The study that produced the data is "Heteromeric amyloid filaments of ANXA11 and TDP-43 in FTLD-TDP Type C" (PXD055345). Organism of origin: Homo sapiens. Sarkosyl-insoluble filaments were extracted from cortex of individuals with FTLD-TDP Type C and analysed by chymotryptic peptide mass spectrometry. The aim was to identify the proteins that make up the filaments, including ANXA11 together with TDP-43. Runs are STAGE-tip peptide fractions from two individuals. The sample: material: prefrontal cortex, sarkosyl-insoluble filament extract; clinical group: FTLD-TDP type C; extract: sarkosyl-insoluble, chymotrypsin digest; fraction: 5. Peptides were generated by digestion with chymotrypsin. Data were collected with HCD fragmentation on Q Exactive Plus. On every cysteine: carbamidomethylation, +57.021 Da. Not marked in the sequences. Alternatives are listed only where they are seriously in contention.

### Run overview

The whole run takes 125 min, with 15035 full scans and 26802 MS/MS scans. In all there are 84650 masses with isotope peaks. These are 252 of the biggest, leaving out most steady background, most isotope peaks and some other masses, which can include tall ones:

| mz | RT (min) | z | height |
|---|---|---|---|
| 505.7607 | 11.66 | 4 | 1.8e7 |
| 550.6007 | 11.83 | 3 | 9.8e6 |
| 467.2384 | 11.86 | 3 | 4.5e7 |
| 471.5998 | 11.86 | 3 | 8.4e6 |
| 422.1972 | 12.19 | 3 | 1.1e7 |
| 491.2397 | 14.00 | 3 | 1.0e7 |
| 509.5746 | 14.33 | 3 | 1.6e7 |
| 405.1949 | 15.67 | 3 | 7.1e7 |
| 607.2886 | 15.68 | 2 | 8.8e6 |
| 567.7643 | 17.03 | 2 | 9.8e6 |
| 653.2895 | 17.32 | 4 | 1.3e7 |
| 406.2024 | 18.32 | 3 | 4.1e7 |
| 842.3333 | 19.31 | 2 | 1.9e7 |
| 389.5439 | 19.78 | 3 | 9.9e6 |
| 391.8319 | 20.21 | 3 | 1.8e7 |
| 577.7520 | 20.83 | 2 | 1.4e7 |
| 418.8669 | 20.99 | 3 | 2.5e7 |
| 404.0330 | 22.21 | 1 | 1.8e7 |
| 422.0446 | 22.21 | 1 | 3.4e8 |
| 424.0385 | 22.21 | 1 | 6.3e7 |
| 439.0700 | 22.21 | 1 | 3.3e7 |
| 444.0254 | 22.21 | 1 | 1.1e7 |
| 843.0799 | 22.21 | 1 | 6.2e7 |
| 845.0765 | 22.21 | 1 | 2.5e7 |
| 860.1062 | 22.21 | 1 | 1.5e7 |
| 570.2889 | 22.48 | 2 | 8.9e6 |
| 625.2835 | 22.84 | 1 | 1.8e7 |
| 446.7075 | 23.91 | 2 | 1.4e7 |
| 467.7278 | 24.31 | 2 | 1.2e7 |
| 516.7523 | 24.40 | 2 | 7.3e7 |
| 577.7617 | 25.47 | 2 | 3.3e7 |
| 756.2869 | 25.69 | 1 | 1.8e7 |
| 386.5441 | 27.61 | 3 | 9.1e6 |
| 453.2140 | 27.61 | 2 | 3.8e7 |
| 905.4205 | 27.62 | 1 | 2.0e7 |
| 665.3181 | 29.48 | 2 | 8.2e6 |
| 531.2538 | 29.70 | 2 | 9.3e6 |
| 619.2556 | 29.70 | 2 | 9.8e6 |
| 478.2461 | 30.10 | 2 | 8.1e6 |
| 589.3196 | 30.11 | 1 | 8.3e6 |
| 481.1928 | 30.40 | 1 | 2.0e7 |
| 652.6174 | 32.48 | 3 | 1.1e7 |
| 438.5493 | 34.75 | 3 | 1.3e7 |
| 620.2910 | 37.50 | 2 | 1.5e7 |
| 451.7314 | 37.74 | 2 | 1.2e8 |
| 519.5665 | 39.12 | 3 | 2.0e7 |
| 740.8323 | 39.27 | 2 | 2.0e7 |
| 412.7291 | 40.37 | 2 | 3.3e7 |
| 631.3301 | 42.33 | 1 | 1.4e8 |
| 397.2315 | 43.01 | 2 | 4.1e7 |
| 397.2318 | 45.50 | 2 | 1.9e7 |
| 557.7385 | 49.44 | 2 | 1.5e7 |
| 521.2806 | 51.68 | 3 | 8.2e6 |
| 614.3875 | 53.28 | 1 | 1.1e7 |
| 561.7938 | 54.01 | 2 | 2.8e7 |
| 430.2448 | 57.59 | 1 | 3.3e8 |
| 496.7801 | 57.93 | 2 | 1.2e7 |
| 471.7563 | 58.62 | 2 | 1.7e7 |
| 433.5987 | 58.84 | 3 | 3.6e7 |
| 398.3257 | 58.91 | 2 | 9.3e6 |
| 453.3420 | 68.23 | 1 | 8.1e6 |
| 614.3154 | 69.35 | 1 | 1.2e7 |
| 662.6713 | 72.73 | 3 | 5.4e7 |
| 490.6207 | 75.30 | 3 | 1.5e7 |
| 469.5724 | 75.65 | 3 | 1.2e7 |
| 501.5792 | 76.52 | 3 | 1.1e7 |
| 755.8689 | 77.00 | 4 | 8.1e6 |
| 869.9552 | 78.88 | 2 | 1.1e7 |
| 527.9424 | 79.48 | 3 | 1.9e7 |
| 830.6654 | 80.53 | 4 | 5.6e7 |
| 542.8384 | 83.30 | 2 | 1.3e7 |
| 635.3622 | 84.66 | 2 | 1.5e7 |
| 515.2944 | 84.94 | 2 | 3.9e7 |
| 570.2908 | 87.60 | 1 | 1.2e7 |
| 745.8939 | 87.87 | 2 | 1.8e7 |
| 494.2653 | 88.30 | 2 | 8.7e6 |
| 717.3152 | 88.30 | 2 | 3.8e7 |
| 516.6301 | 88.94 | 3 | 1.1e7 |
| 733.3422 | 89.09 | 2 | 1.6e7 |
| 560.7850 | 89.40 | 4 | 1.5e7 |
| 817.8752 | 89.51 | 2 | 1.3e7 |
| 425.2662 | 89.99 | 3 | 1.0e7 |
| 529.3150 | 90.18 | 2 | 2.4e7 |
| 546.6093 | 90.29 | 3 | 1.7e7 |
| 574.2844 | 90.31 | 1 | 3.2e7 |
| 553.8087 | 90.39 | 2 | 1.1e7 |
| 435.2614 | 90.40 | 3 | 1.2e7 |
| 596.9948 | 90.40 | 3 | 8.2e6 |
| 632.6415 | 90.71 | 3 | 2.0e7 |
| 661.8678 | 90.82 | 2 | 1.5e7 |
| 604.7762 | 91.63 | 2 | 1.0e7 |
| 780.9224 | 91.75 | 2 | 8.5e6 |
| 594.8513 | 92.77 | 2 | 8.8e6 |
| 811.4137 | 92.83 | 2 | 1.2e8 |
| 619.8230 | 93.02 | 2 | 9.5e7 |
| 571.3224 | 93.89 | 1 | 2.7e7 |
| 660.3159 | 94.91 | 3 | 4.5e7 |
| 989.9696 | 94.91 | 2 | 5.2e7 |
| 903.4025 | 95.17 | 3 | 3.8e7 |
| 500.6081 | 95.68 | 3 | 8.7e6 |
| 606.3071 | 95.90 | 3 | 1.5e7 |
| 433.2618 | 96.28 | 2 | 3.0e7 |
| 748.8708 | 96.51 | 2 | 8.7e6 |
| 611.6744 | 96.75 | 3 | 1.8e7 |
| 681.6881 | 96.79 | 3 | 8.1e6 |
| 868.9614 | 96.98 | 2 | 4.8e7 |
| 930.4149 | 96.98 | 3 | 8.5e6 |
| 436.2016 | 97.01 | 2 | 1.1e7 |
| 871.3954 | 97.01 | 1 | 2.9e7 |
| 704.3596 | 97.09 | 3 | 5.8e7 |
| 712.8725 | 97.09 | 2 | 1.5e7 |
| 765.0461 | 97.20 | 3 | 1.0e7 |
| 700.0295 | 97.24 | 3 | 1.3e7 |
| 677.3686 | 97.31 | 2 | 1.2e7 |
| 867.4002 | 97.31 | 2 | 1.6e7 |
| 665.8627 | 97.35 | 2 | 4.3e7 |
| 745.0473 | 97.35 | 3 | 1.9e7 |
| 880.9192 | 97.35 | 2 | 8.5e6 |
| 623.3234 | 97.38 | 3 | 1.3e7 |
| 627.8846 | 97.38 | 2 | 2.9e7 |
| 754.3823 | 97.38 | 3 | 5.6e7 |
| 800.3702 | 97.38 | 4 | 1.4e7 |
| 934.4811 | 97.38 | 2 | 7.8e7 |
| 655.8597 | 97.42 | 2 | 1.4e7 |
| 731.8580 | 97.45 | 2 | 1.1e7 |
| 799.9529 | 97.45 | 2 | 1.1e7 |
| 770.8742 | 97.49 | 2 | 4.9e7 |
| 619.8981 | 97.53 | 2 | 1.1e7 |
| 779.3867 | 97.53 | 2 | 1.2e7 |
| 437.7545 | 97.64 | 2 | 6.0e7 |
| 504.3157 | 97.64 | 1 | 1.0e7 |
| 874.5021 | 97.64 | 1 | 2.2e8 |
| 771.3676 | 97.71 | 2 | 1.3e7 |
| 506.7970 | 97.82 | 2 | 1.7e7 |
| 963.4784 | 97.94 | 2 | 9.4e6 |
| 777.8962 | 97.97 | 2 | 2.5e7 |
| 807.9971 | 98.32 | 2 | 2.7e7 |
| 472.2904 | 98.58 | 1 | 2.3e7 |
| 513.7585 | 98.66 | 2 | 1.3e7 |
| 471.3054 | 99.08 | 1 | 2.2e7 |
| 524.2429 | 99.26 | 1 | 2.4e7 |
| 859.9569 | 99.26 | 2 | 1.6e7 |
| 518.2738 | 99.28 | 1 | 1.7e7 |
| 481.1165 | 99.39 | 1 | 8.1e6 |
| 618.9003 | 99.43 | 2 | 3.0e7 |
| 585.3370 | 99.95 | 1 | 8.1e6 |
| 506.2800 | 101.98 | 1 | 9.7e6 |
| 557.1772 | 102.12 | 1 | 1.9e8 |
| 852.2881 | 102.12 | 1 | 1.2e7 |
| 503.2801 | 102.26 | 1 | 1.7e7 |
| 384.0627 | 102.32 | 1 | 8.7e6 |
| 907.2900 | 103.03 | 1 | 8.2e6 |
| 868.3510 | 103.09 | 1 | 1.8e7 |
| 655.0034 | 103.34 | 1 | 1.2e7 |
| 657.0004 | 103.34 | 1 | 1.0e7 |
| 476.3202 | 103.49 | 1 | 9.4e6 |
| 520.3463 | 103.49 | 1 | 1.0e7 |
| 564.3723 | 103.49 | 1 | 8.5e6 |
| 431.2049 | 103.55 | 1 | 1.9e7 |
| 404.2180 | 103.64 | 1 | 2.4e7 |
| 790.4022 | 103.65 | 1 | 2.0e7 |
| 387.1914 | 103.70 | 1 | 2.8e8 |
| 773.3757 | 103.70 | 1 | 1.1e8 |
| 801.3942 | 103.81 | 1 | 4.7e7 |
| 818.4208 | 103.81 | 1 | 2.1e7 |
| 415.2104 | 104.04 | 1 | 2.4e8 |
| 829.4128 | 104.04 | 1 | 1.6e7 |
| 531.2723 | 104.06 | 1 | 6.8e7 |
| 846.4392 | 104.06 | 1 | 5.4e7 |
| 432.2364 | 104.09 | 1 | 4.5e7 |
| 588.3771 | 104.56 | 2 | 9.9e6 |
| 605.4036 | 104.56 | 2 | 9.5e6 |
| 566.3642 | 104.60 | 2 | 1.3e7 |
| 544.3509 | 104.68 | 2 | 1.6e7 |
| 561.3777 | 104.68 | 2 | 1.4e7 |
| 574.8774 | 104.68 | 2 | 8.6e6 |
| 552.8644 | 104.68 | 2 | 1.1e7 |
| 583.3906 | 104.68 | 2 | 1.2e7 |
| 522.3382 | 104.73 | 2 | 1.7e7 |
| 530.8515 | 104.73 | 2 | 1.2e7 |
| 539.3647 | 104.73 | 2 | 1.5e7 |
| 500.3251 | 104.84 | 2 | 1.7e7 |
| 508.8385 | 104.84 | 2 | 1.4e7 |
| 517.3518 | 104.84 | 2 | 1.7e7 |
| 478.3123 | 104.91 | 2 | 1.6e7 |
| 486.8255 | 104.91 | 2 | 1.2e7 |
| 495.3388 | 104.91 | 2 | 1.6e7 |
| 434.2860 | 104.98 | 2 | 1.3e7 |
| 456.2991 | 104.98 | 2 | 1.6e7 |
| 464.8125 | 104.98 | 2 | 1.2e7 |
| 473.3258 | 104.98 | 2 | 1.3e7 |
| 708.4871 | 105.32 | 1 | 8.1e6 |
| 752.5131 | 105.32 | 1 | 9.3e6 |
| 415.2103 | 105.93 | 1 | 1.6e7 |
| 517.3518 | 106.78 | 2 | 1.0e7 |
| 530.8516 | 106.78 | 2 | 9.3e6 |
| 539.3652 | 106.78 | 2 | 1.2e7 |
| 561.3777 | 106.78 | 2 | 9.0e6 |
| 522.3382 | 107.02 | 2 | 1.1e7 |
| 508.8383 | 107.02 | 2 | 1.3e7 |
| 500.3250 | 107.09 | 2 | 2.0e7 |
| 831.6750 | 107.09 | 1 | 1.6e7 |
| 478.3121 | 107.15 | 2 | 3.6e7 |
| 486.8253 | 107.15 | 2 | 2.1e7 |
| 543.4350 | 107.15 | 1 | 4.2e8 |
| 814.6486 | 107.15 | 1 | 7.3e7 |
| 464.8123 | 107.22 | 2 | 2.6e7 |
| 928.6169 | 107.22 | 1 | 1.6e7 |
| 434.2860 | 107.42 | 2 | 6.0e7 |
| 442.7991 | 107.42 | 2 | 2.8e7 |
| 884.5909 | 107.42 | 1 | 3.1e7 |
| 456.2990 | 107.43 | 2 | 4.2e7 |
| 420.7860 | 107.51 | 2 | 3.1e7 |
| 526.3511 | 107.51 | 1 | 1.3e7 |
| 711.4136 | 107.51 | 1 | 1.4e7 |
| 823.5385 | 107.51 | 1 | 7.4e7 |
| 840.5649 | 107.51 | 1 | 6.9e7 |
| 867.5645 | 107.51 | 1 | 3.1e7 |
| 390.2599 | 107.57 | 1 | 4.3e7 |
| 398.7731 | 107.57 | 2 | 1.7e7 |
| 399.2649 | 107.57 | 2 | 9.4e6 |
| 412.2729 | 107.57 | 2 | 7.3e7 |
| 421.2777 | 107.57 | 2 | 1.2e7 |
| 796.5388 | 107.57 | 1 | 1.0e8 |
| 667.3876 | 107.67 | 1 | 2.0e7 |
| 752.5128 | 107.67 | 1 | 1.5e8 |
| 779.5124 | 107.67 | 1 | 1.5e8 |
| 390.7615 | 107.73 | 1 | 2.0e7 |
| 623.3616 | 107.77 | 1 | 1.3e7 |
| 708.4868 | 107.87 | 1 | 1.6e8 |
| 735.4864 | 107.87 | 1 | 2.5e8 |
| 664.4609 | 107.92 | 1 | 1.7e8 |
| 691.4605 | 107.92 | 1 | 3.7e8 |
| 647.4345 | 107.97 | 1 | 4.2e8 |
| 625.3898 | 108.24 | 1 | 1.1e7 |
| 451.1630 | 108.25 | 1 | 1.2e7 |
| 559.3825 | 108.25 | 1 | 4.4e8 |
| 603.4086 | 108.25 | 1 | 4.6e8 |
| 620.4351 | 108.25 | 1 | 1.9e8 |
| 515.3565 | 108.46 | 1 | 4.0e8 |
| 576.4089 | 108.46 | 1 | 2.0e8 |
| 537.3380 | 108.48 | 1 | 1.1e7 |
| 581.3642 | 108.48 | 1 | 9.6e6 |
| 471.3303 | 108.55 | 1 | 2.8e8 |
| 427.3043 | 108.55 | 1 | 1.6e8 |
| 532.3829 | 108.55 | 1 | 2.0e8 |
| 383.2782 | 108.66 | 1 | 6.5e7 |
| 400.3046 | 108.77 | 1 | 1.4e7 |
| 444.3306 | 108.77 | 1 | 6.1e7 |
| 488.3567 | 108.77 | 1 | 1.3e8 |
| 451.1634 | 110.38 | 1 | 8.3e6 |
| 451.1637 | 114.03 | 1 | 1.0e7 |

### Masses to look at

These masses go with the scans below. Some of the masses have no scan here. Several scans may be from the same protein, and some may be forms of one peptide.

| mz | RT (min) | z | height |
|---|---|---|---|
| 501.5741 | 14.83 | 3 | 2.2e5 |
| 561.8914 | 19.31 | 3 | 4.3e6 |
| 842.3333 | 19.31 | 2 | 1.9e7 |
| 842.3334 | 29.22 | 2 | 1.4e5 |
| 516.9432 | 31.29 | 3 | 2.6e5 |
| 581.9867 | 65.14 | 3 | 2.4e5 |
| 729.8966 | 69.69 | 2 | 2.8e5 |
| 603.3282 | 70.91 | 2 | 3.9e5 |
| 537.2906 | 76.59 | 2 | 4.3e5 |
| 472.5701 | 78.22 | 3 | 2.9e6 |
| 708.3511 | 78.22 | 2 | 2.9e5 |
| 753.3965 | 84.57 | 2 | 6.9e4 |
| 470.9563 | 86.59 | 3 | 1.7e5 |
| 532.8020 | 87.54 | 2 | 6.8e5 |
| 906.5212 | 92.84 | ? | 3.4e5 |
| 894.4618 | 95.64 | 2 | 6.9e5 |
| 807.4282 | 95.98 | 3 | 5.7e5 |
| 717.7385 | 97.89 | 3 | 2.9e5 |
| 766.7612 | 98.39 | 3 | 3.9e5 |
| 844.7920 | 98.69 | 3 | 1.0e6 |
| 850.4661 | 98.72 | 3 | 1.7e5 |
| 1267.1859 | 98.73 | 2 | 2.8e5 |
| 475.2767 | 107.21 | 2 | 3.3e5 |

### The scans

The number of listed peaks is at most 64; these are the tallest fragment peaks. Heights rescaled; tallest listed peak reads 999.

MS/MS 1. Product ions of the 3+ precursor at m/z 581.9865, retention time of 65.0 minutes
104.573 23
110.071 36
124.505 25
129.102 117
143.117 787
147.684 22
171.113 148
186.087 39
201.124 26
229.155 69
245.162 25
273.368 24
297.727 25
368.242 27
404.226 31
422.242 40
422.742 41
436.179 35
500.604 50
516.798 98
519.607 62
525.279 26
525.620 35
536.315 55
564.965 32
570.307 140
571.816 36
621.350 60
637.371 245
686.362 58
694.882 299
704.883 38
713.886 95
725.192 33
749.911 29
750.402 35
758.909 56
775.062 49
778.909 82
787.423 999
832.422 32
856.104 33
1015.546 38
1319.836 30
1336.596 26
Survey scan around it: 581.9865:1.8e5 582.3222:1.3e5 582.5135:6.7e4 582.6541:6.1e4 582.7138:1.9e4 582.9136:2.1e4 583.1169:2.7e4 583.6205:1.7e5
Fragment ions:
143.117 → a2
171.113 → b2
186.087 → int GQ
404.226 → y6++
516.798 → y8++
536.315 → y4
571.816 → y9-H2O++
637.371 → y10++
686.362 → y11-NH3++
694.882 → y11++
749.911 → y12-H2O++
750.402 → y12-NH3++
758.909 → y12++
778.909 → y13-NH3++
787.423 → y13++
Best hit: GIGQDIQPKRDLTRF
Match probability: 99%
Lower-ranked matches: none in contention

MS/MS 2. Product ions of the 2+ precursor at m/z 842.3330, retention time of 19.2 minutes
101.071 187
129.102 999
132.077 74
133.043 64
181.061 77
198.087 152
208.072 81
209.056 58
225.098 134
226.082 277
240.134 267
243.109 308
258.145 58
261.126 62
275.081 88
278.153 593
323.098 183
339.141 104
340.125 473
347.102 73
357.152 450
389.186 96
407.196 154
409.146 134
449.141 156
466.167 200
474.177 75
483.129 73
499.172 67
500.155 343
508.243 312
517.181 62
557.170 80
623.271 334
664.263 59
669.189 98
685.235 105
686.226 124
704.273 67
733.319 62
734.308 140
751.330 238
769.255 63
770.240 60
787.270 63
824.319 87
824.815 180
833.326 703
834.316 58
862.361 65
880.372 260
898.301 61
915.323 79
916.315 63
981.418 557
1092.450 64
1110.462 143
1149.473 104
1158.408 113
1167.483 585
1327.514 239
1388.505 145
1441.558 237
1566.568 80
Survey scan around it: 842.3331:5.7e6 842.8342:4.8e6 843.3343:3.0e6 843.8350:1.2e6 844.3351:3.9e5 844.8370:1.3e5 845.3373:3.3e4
Fragment ions:
101.071 → a1
133.043 → imm(C(cam))
225.098 → b2-H2O
226.082 → b2-NH3
240.134 → int EK-H2O
243.109 → b2
258.145 → int EK
261.126 → y2-NH3
275.081 → int NC
278.153 → y2
339.141 → b3-H2O
340.125 → b3-NH3
347.102 → int CGE
357.152 → b3
389.186 → y3-H2O
407.196 → y3
499.172 → b4-H2O
500.155 → b4-NH3
508.243 → y4
517.181 → b4
623.271 → y5
664.263 → y11++
685.235 → b6-H2O
686.226 → b6-NH3
733.319 → y6-H2O
734.308 → y6-NH3
751.330 → y6
787.270 → b7-NH3
833.326 → parent-H2O++
862.361 → y7-H2O
880.372 → y7
915.323 → b8-H2O
916.315 → b8-NH3
981.418 → y8
1092.450 → y9-H2O
1110.462 → y9
1149.473 → y10-H2O
1158.408 → b10-H2O
1167.483 → y10
1327.514 → y11
1388.505 → b12-H2O
1441.558 → y12
Best hit: QNNCGETEQDTEKM
Match probability: 99%
Lower-ranked matches: none in contention

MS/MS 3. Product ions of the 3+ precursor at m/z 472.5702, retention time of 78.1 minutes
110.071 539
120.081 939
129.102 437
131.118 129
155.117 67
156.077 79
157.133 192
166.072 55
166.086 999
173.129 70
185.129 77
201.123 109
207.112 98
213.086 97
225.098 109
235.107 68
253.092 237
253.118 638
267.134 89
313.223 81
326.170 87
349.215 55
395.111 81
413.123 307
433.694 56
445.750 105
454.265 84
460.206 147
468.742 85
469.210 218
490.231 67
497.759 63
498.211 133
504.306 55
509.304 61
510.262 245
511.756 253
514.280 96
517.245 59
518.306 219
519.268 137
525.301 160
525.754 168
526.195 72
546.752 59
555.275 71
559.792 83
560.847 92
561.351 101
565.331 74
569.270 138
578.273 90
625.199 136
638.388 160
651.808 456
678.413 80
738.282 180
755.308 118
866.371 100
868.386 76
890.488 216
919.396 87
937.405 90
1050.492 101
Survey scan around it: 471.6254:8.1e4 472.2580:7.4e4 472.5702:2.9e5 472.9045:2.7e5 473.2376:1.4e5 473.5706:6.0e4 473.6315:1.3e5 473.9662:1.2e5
Fragment ions:
110.071 → imm(H)
120.081 → imm(F)
157.133 → int AI-CO
166.086 → y1
173.129 → int IS-CO
185.129 → int AI
201.123 → int IS
213.086 → int PD
225.098 → int DH-CO
235.107 → y2-H2O
253.092 → int DH
253.118 → y2
313.223 → int IKA
326.170 → int PDI
413.123 → int CDH
445.750 → y8++
454.265 → int PDIK
490.231 → b8++
514.280 → y9++
517.245 → b9-NH3++
525.301 → int PDIKA
525.754 → b9++
565.331 → y5
651.808 → y11++
678.413 → y6
738.282 → b6
890.488 → y8
1050.492 → b9
Best hit: ICDHPDIKAISF
Match probability: 99%
Lower-ranked matches: none in contention

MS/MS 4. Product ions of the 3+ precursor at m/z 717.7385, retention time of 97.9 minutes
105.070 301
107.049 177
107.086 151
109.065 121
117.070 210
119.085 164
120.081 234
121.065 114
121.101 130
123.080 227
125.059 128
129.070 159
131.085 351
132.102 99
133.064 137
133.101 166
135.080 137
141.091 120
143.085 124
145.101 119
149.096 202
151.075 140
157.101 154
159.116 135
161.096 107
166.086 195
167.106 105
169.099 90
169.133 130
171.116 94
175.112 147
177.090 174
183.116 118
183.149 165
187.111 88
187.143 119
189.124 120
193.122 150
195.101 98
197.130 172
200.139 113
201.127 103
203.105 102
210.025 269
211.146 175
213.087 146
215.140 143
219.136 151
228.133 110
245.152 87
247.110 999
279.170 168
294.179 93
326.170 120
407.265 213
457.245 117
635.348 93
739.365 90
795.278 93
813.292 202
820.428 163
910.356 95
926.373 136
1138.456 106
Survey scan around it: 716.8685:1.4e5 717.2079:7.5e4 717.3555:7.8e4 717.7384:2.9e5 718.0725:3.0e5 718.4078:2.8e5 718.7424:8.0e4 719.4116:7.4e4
Fragment ions:
247.110 → y2
457.245 → y4
635.348 → b6
820.428 → b8
Best hit: AHLVDVGQVGVNVPIPVPLPM
Match probability: 60%
Lower-ranked matches: none in contention

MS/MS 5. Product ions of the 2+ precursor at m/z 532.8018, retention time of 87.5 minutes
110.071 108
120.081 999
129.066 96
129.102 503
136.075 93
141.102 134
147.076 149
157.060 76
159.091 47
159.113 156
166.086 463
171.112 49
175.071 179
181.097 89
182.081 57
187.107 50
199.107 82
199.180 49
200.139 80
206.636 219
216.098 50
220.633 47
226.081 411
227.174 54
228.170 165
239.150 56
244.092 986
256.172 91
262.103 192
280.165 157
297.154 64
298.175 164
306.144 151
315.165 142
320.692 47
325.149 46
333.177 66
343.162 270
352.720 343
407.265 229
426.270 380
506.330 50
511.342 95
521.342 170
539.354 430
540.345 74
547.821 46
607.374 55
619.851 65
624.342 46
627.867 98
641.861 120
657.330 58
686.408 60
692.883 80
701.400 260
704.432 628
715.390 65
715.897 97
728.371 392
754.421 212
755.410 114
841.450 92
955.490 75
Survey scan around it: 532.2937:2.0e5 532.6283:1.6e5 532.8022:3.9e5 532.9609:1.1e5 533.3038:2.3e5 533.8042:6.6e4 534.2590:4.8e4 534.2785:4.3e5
Fragment ions:
120.081 → imm(F)
147.076 → a2
157.060 → b2-H2O
159.113 → int SV-CO
166.086 → y1
171.112 → int PT-CO
175.071 → b2
181.097 → int PT-H2O
187.107 → int SV
199.107 → int PT
228.170 → int VK
244.092 → b3-H2O
262.103 → b3
280.165 → int VPT-H2O
298.175 → int VPT
343.162 → b4-H2O
352.720 → y6++
407.265 → y3
426.270 → int PTVK
506.330 → y4
539.354 → int PTVKL
704.432 → y6
Best hit: SSSVPTVKLF
Match probability: 99%
Lower-ranked matches: none in contention

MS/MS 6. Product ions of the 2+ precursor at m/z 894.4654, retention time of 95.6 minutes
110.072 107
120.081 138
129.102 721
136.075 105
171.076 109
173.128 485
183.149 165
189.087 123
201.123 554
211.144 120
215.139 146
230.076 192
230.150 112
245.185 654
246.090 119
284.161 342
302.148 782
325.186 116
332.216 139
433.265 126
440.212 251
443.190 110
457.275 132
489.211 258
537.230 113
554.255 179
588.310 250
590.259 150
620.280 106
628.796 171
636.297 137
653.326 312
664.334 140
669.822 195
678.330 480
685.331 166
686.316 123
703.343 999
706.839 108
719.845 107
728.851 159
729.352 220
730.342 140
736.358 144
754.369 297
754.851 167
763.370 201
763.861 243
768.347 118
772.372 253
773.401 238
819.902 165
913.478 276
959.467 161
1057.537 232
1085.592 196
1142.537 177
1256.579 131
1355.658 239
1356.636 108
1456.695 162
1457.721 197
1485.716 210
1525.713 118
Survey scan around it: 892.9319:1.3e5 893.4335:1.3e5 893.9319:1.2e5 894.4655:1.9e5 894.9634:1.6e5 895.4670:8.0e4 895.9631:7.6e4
Fragment ions:
171.076 → int TS-H2O
173.128 → int VT-CO
183.149 → int PL-CO
189.087 → int TS
201.123 → int VT
211.144 → int PL
215.139 → b2
230.076 → int ND
230.150 → int TK
245.185 → y2
246.090 → int NM
325.186 → int PLN
332.216 → y3
433.265 → y4
440.212 → int DPLN
457.275 → b4
489.211 → int KNMD
554.255 → int PLNDN
588.310 → b5
620.280 → b11-NH3++
628.796 → b11++
653.326 → int PLNDNV
669.822 → b12-NH3++
678.330 → b12++
685.331 → b6-H2O
686.316 → b6-NH3
703.343 → b6
719.845 → b13-H2O++
728.851 → b13++
729.352 → b13++ isotope
763.370 → b14-H2O++
763.861 → b14-NH3++
772.372 → b14++
819.902 → b15-H2O++
913.478 → b8
1085.592 → y10
1142.537 → b10
1256.579 → b11
1355.658 → b12
1456.695 → b13
1525.713 → b14-H2O
Best hit: LTKNMDPLNDNVTSLL
Match probability: 99%
Lower-ranked matches: none in contention

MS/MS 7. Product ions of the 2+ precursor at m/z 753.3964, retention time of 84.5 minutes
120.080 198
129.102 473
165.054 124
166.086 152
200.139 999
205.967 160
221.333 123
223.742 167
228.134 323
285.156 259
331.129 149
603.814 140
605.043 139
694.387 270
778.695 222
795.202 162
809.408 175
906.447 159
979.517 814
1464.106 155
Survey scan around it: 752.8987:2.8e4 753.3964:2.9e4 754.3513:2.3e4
Fragment ions: -
Best hit: unassigned

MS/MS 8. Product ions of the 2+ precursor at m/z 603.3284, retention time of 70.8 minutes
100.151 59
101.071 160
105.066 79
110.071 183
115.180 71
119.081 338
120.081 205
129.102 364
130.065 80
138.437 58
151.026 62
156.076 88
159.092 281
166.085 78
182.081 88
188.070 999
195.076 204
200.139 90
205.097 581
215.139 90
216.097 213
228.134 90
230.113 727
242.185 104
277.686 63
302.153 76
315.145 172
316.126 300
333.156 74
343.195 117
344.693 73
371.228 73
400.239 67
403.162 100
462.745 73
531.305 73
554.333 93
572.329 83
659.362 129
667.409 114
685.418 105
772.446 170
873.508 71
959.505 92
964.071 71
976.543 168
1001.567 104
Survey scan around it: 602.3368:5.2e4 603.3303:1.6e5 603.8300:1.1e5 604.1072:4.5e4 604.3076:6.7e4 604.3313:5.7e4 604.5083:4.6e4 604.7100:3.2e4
Fragment ions:
101.071 → imm(Q)
159.092 → imm(W)
205.097 → y1
230.113 → b2
315.145 → y2-H2O
316.126 → y2-NH3
333.156 → y2
343.195 → b3
403.162 → y3-NH3
554.333 → b5-H2O
572.329 → b5
667.409 → b6-H2O
685.418 → b6
873.508 → b8
959.505 → y8-NH3
976.543 → y8
1001.567 → b9
Best hit: TQLKTITSQW
Match probability: 99%
Lower-ranked matches: none in contention

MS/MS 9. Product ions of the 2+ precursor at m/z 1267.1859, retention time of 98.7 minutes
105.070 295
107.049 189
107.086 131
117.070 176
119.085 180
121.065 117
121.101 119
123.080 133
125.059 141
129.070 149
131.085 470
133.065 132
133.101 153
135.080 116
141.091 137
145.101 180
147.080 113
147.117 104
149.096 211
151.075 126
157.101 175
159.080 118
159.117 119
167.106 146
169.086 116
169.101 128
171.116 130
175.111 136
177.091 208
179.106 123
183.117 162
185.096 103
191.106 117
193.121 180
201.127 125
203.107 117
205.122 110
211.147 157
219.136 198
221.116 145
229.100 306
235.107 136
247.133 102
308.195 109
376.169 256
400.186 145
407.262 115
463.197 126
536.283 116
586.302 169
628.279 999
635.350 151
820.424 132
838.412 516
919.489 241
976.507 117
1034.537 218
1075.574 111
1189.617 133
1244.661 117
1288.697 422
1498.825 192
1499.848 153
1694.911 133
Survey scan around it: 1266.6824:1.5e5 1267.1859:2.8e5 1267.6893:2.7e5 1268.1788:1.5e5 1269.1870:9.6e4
Fragment ions:
235.107 → y2-H2O
308.195 → int PIP
376.169 → int PMF
400.186 → y3
407.262 → int VPIP
463.197 → int PMFS
536.283 → b5
586.302 → b12-H2O++
628.279 → y5
635.350 → b6
820.424 → b8
838.412 → y7
919.489 → b9
976.507 → b10
1034.537 → y9
1075.574 → b11
1189.617 → b12
1244.661 → y11
1288.697 → b13
1498.825 → b15
1694.911 → y16-H2O
Best hit: AHLVDVGQVGVNVPIPVPLPMFSF with an M+1 precursor
Match probability: 99%
Lower-ranked matches: none in contention

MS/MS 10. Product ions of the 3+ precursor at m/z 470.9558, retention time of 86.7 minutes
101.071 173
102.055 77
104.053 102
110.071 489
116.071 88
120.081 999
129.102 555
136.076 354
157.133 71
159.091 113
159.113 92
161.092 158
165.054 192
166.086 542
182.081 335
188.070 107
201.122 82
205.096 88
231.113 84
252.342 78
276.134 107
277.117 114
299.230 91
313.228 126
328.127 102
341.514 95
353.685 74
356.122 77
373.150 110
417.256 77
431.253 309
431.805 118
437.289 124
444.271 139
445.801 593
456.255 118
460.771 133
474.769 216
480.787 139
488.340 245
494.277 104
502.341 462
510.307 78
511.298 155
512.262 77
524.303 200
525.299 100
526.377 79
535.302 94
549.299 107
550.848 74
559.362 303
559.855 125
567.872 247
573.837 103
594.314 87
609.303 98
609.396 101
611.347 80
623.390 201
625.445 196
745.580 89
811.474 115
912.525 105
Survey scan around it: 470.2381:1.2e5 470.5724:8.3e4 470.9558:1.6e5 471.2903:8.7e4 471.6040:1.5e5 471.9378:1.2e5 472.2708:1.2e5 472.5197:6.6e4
Fragment ions:
101.071 → imm(Q)
120.081 → imm(F)
166.086 → y1
276.134 → y2-H2O
277.117 → y2-NH3
313.228 → b5++
437.289 → b8-NH3++
445.801 → b8++
502.341 → b9++
526.377 → b4
550.848 → b10-NH3++
559.362 → b10++
623.390 → b11++
625.445 → b5
Best hit: KRLKVPPAINQF
Match probability: 99%
Lower-ranked matches: none in contention

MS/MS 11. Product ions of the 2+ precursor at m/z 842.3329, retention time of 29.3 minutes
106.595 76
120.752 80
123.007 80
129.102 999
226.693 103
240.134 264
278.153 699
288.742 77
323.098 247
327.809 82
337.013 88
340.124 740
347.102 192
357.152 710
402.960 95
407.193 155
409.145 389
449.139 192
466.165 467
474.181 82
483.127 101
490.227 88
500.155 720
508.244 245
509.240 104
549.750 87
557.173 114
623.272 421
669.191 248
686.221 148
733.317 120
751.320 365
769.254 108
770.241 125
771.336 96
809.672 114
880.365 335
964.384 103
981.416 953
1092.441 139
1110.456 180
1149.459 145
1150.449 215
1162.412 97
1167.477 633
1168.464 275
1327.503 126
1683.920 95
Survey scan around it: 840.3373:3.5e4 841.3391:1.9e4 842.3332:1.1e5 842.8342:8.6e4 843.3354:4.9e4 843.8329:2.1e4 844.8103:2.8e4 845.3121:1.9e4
Same precursor as scan 2, but 10 min later. Shared peaks include scan 2's y4, y5, y6, y7, y8, y9, y10 and y11.
Fragment ions:
278.153 → y2
340.124 → b3-NH3
347.102 → int CGE
357.152 → b3
407.193 → y3
474.181 → int TEQD
490.227 → y4-H2O
500.155 → b4-NH3
508.244 → y4
557.173 → b5-NH3
623.272 → y5
686.221 → b6-NH3
733.317 → y6-H2O
751.320 → y6
880.365 → y7
964.384 → y8-NH3
981.416 → y8
1092.441 → y9-H2O
1110.456 → y9
1149.459 → y10-H2O
1150.449 → y10-NH3
1167.477 → y10
1327.503 → y11
Best hit: QNNCGETEQDTEKM
Match probability: 99%
Lower-ranked matches: none in contention

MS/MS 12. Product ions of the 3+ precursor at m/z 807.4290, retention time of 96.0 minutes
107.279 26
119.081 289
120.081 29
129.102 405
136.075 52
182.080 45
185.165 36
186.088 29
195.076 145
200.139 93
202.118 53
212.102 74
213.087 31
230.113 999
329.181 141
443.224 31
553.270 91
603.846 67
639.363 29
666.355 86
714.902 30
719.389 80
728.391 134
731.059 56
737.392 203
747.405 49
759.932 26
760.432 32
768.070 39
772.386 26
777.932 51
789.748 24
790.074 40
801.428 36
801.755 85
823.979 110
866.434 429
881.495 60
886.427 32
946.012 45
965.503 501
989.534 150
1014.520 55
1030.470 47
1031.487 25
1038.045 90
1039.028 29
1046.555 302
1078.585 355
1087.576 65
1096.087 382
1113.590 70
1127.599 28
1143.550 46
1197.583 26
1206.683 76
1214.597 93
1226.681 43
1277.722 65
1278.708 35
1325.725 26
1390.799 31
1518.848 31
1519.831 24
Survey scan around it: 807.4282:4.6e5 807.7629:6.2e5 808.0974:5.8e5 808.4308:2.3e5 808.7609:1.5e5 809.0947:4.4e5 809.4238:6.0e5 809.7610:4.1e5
Fragment ions:
136.075 → imm(Y)
182.080 → y1
200.139 → int AK
202.118 → a2
212.102 → b2-H2O
213.087 → b2-NH3
230.113 → b2
329.181 → b3
443.224 → b4
553.270 → y4
603.846 → y10++
639.363 → y11++
666.355 → y5
719.389 → y6-H2O
728.391 → b14++
731.059 → y20+++
737.392 → y6
759.932 → y14++
760.432 → y14++ isotope
777.932 → b15++
801.428 → parent-H2O+++
801.755 → parent-NH3+++
823.979 → y15++
866.434 → y7
881.495 → y16++
946.012 → y17++
965.503 → y8
989.534 → y18++
1030.470 → b10
1038.045 → y19-NH3++
1046.555 → y19++
1078.585 → y9
1087.576 → y20-NH3++
1096.087 → y20++
1143.550 → b11
1197.583 → b12-NH3
1206.683 → y10
1214.597 → b12
1277.722 → y11
1390.799 → y12
1518.848 → y14
Best hit: TQVNSEDKGALAKLVEAIRTNY
Match probability: 99%
Lower-ranked matches: none in contention

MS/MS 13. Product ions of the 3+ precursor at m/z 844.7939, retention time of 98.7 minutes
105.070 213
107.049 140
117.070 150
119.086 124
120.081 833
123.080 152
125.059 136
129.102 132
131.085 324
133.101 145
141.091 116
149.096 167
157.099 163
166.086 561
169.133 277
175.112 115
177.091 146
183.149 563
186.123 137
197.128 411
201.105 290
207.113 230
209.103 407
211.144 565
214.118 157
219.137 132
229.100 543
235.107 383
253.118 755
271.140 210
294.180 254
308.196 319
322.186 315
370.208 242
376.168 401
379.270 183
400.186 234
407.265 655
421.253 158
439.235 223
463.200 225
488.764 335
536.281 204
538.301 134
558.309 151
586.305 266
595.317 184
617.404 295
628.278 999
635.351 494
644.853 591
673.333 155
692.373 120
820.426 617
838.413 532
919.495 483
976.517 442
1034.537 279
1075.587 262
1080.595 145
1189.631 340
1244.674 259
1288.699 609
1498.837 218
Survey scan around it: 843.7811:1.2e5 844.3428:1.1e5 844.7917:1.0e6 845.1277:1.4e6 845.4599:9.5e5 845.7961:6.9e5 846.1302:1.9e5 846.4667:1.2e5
Fragment ions:
120.081 → imm(F)
129.102 → int VG-CO
157.099 → int VG
166.086 → y1
169.133 → int VP-CO
183.149 → int PI-CO
186.123 → int VN-CO
197.128 → int VP
201.105 → int PM-CO
209.103 → b2
211.144 → int PI
214.118 → int VN
229.100 → int PM
235.107 → y2-H2O
253.118 → y2
271.140 → int GVN
294.180 → int PVP
308.196 → int PIP
322.186 → b3
370.208 → int VGVN
376.168 → int PMF
400.186 → y3
407.265 → int VPIP
421.253 → b4
439.235 → int PLPM
463.200 → int PMFS
488.764 → b10++
536.281 → b5
538.301 → b11++
586.305 → int PLPMF
595.317 → b12++
617.404 → int PIPVPL
628.278 → y5
635.351 → b6
644.853 → b13++
673.333 → int PLPMFS
692.373 → b7
820.426 → b8
838.413 → y7
919.495 → b9
976.517 → b10
1034.537 → y9
1075.587 → b11
1189.631 → b12
1244.674 → y11
1288.699 → b13
1498.837 → b15
Best hit: AHLVDVGQVGVNVPIPVPLPMFSF
Match probability: 99%
Lower-ranked matches: none in contention

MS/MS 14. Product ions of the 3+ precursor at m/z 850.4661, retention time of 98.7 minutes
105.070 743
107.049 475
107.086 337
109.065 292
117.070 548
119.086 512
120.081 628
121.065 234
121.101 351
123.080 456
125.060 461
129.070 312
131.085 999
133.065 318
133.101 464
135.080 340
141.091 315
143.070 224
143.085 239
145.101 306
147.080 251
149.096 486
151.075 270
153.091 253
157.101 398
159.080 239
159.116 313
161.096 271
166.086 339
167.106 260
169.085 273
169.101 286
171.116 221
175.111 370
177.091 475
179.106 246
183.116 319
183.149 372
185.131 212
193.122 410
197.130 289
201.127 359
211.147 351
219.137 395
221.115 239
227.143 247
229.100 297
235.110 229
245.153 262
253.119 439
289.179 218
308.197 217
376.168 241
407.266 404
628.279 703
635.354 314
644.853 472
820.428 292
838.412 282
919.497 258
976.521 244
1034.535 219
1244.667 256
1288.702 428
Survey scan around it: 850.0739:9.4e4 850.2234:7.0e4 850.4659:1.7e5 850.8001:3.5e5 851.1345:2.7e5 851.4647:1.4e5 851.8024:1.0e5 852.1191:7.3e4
Fragment ions:
120.081 → imm(F)
166.086 → y1
235.110 → y2-H2O
253.119 → y2
308.197 → int PLP
376.168 → int PMF
407.266 → int IPVP
628.279 → y5
635.354 → b6
644.853 → b13++
820.428 → b8
838.412 → y7
919.497 → b9
976.521 → b10
1034.535 → y9
1288.702 → b13
Best hit: AHLVDVGQVGVNVP[+15.9949]IPVPLPMFSF with an M+1 precursor
Match probability: 80%
Lower-ranked matches: AHLVDVGQVGVNVPIP[+15.9949]VPLPMFSF with an M+1 precursor - 5%
The doubt is over which residue is modified.

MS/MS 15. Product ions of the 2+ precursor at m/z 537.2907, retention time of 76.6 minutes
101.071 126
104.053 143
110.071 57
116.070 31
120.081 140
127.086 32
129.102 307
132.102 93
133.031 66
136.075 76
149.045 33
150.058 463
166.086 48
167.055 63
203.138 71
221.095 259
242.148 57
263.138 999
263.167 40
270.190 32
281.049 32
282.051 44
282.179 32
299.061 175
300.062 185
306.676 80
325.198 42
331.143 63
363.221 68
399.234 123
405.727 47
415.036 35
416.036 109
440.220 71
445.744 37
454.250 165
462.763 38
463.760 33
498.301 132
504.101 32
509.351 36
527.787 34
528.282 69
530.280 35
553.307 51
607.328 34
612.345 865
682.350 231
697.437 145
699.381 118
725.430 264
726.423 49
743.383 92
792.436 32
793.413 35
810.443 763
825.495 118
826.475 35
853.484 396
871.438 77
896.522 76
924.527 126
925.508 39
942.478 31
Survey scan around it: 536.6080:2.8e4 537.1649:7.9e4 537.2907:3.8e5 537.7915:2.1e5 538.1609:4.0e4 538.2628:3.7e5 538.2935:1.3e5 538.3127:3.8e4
Fragment ions:
101.071 → imm(Q)
104.053 → imm(M)
150.058 → y1
221.095 → y2
270.190 → b2
306.676 → b5++
331.143 → y3-H2O
363.221 → b6++
399.234 → b3
454.250 → b8-NH3++
462.763 → b8++
498.301 → b4
528.282 → parent-H2O++
612.345 → b5
697.437 → a6
725.430 → b6
825.495 → a7
853.484 → b7
924.527 → b8
Best hit: RLEVNLQAM
Match probability: 90%
Lower-ranked matches: none in contention

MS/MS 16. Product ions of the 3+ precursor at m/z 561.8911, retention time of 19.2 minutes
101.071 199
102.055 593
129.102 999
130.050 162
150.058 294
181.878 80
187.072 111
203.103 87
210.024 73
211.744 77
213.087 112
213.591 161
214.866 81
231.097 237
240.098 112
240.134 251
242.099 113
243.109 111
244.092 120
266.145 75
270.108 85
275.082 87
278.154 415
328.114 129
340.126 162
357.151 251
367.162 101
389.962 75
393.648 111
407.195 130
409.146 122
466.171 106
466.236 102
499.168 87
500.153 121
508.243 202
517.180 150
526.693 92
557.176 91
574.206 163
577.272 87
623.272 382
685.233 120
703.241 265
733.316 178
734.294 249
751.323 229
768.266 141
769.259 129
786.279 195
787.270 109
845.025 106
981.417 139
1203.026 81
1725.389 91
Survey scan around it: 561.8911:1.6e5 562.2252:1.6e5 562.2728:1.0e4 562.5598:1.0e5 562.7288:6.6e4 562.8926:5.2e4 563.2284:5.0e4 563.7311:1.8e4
Same neutral mass as scan 2, at another charge and at about the same time. Recurring here: scan 2's b3, b4, y2, y3, y4, y5, y6 and y8.
Fragment ions:
101.071 → a1
102.055 → imm(E)
150.058 → y1
187.072 → int GE
203.103 → int ET-CO
213.087 → int ET-H2O
231.097 → int ET
243.109 → b2
244.092 → int QD
275.082 → int NC
278.154 → y2
340.126 → b3-NH3
357.151 → b3
367.162 → y6-H2O++
407.195 → y3
499.168 → b4-H2O
500.153 → b4-NH3
508.243 → y4
517.180 → b4
557.176 → b5-NH3
574.206 → b5
623.272 → y5
685.233 → b6-H2O
703.241 → b6
733.316 → y6-H2O
734.294 → y6-NH3
751.323 → y6
786.279 → b7-H2O
787.270 → b7-NH3
981.417 → y8
Best hit: QNNCGETEQDTEKM
Match probability: 99%
Lower-ranked matches: none in contention

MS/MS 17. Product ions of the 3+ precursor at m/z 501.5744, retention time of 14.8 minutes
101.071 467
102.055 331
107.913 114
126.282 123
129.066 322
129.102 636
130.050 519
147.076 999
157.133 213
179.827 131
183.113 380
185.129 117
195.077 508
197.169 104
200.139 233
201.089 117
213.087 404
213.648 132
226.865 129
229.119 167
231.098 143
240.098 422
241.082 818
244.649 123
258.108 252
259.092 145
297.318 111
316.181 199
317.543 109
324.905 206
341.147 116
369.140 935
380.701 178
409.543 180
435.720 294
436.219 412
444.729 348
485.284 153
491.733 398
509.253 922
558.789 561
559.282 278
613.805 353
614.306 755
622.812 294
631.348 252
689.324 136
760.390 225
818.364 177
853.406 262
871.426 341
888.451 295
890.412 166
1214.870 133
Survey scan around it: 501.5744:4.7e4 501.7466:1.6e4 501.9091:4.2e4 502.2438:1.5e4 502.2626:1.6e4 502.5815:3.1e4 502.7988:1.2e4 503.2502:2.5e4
Fragment ions:
101.071 → imm(Q)
102.055 → a1
129.066 → y1-H2O
130.050 → y1-NH3
147.076 → y1
201.089 → int EA
229.119 → int VE
231.098 → a2
240.098 → int EQ-H2O
241.082 → b2-H2O
258.108 → int EQ
259.092 → b2
316.181 → y5++
369.140 → b3-H2O
380.701 → y6++
435.720 → y7-H2O++
436.219 → y7-NH3++
444.729 → y7++
485.284 → int AREK
509.253 → y8++
558.789 → y9++
613.805 → y10-H2O++
614.306 → y10-NH3++
622.812 → y10++
631.348 → y5
760.390 → y6
871.426 → y7-NH3
888.451 → y7
Best hit: EEQVEQEAREKQ
Match probability: 99%
Lower-ranked matches: none in contention

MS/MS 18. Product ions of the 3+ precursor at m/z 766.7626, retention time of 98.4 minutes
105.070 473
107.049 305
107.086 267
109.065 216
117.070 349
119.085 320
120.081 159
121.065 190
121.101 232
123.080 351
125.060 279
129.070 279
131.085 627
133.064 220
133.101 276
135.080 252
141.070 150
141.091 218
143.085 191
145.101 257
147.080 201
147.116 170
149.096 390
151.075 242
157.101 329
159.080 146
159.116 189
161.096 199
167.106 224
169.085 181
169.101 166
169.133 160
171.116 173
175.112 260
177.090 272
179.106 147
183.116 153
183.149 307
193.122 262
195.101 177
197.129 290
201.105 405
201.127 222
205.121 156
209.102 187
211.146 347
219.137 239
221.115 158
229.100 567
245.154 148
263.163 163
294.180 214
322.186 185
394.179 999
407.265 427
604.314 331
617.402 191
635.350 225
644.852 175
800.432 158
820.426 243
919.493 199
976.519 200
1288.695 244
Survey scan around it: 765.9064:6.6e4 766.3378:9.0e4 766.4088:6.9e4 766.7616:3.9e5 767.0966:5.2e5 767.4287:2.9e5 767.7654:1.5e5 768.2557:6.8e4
Compared with scan 13, this peptide measures about 234.09 Da lighter. The peaks in common include scan 13's b2, b3, b6, b8, b9, b10, b13 and b13++. Moved by the same mass: that scan's y5 to 394.179 (y3 here), y7 to 604.314 (y5 here), y9 to 800.432 (y7 here).
Fragment ions:
120.081 → imm(F)
209.102 → b2
322.186 → b3
394.179 → y3
604.314 → y5
635.350 → b6
644.852 → b13++
800.432 → y7
820.426 → b8
919.493 → b9
976.519 → b10
1288.695 → b13
Best hit: AHLVDVGQVGVNVPIPVPLPMF
Match probability: 90%
Lower-ranked matches: none in contention

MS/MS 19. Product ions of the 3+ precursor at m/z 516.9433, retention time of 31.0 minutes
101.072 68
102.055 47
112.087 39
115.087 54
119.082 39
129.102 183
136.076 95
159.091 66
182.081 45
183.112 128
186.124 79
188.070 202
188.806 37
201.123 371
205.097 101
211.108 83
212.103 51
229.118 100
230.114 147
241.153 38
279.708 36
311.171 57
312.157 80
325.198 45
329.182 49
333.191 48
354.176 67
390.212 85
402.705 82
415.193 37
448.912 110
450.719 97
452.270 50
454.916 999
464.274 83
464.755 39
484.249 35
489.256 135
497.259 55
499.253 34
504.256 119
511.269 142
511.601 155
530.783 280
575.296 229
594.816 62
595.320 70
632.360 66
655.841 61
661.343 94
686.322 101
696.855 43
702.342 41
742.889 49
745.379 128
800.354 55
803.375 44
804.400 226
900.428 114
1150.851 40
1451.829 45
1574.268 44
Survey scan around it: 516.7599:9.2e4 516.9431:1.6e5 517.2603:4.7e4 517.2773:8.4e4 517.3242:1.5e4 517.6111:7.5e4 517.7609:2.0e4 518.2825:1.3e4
Fragment ions:
101.072 → imm(Q)
102.055 → imm(E)
112.087 → imm(R-NH3)
159.091 → imm(W)
205.097 → y1
212.103 → int PGG
241.153 → b4++
325.198 → b3
450.719 → y8++
464.274 → b4-NH3
489.256 → y3
511.269 → parent-NH3+++
511.601 → parent-NH3+++ isotope
530.783 → b11++
594.816 → b12++
595.320 → b12++ isotope
632.360 → b6-NH3
661.343 → y12++
696.855 → y13++
803.375 → y7
900.428 → y8
Best hit: RAPRPAPGGAEQRW
Match probability: 99%
Lower-ranked matches: none in contention

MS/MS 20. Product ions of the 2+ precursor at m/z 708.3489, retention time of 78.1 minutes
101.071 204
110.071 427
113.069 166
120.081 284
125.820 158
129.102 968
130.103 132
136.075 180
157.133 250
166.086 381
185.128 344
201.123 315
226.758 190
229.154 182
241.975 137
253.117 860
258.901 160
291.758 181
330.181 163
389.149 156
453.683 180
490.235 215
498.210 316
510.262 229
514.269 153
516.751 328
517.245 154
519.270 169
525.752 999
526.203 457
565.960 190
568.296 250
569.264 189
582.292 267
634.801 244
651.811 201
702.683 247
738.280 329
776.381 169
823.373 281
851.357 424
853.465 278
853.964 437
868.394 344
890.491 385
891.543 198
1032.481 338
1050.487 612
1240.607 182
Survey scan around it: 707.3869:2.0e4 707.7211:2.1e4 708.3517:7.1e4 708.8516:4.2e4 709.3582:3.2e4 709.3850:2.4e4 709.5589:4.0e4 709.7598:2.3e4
Same neutral mass as scan 3, at another charge and at about the same time. The peaks in common include that scan's b8++, b9, b9++, y1, y2, y8, y9++ and y11++.
Fragment ions:
110.071 → imm(H)
120.081 → imm(F)
157.133 → int AI-CO
166.086 → y1
185.128 → int AI
201.123 → int IS
253.117 → y2
389.149 → b3
490.235 → b8++
498.210 → a4
514.269 → y9++
516.751 → b9-H2O++
517.245 → b9-NH3++
525.752 → b9++
526.203 → b4
582.292 → b10++
651.811 → y11++
738.280 → b6
823.373 → a7
851.357 → b7
890.491 → y8
1032.481 → b9-H2O
1050.487 → b9
Best hit: ICDHPDIKAISF
Match probability: 99%
Lower-ranked matches: none in contention

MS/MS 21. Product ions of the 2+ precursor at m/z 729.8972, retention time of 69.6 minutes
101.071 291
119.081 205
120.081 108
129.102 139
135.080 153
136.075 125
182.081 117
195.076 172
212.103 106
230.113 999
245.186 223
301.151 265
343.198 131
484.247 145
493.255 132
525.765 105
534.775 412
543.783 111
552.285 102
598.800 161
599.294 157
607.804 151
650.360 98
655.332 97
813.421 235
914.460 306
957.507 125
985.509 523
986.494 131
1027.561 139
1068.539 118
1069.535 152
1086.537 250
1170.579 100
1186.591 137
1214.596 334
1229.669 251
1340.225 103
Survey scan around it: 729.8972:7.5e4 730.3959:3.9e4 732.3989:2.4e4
Fragment ions:
101.071 → imm(Q)
212.103 → b2-H2O
230.113 → b2
245.186 → y2
301.151 → b3
343.198 → int TQL
484.247 → b9-H2O++
493.255 → b9++
534.775 → b10-H2O++
543.783 → b10++
598.800 → b11-H2O++
599.294 → b11-NH3++
607.804 → b11++
813.421 → b7
914.460 → b8
957.507 → a9
985.509 → b9
1027.561 → y9-H2O
1068.539 → b10-H2O
1069.535 → b10-NH3
1086.537 → b10
1214.596 → b11
1229.669 → y11
Best hit: TQALDRQTATQLL
Match probability: 99%
Lower-ranked matches: none in contention

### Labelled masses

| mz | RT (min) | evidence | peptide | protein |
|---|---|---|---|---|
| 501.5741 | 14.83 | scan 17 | EEQVEQEAREKQ | MYH11 |
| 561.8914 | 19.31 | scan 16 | QNNCGETEQDTEKM | ENDOD1 |
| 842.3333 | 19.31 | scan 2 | QNNCGETEQDTEKM | ENDOD1 |
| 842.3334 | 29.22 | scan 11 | QNNCGETEQDTEKM | ENDOD1 |
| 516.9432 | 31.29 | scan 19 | RAPRPAPGGAEQRW | ENDOD1 |
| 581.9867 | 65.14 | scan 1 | GIGQDIQPKRDLTRF | RPL7A |
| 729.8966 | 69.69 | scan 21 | TQALDRQTATQLL | RPL7A |
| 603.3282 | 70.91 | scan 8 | TQLKTITSQW | ALDH6A1 |
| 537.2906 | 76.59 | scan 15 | RLEVNLQAM | - |
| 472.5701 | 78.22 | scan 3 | ICDHPDIKAISF | ALDH6A1 |
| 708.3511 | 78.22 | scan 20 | ICDHPDIKAISF | ALDH6A1 |
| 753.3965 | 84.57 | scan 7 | unlabelled | - |
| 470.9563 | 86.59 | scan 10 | KRLKVPPAINQF | RPL7A |
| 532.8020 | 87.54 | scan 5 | SSSVPTVKLF | ALDH6A1 |
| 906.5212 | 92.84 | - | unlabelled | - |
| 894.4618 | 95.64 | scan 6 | LTKNMDPLNDNVTSLL | MYH11 |
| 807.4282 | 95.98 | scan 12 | TQVNSEDKGALAKLVEAIRTNY | RPL7A |
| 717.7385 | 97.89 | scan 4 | AHLVDVGQVGVNVPIPVPLPM (uncertain) | ALDH6A1, if the peptide is right |
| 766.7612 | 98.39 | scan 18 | AHLVDVGQVGVNVPIPVPLPMF | ALDH6A1 |
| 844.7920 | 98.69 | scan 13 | AHLVDVGQVGVNVPIPVPLPMFSF | ALDH6A1 |
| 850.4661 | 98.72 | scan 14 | AHLVDVGQVGVNVP[+15.9949]IPVPLPMFSF with an M+1 precursor (site uncertain) | ALDH6A1 |
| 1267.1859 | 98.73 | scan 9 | AHLVDVGQVGVNVPIPVPLPMFSF with an M+1 precursor | ALDH6A1 |
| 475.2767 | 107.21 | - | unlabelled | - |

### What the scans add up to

- Scans 1, 10, 12 and 21: 4 peptides of Large ribosomal subunit protein eL8 (RPL7A, P62424). These scans cover residues 40-54, 72-96 and 205-226 of its 266 residues.
- Scans 2, 11, 16 and 19: 2 peptides of Endonuclease domain-containing 1 protein (ENDOD1, O94919). These scans cover residues 82-95 and 266-279 of its 500 residues.
- Scans 3, 5, 8, 9, 13, 14, 18 and 20: 5 peptides of Methylmalonate-semialdehyde/malonate-semialdehyde dehydrogenase [acylating], mitochondrial (ALDH6A1, Q02252). These scans cover residues 34-43, 248-259, 461-484 and 507-516 of its 535 residues. Scan 4 may belong here too.
- Scans 6 and 17: 2 peptides of Myosin-11 (MYH11, P35749). These scans cover residues 592-607 and 1827-1838 of its 1972 residues.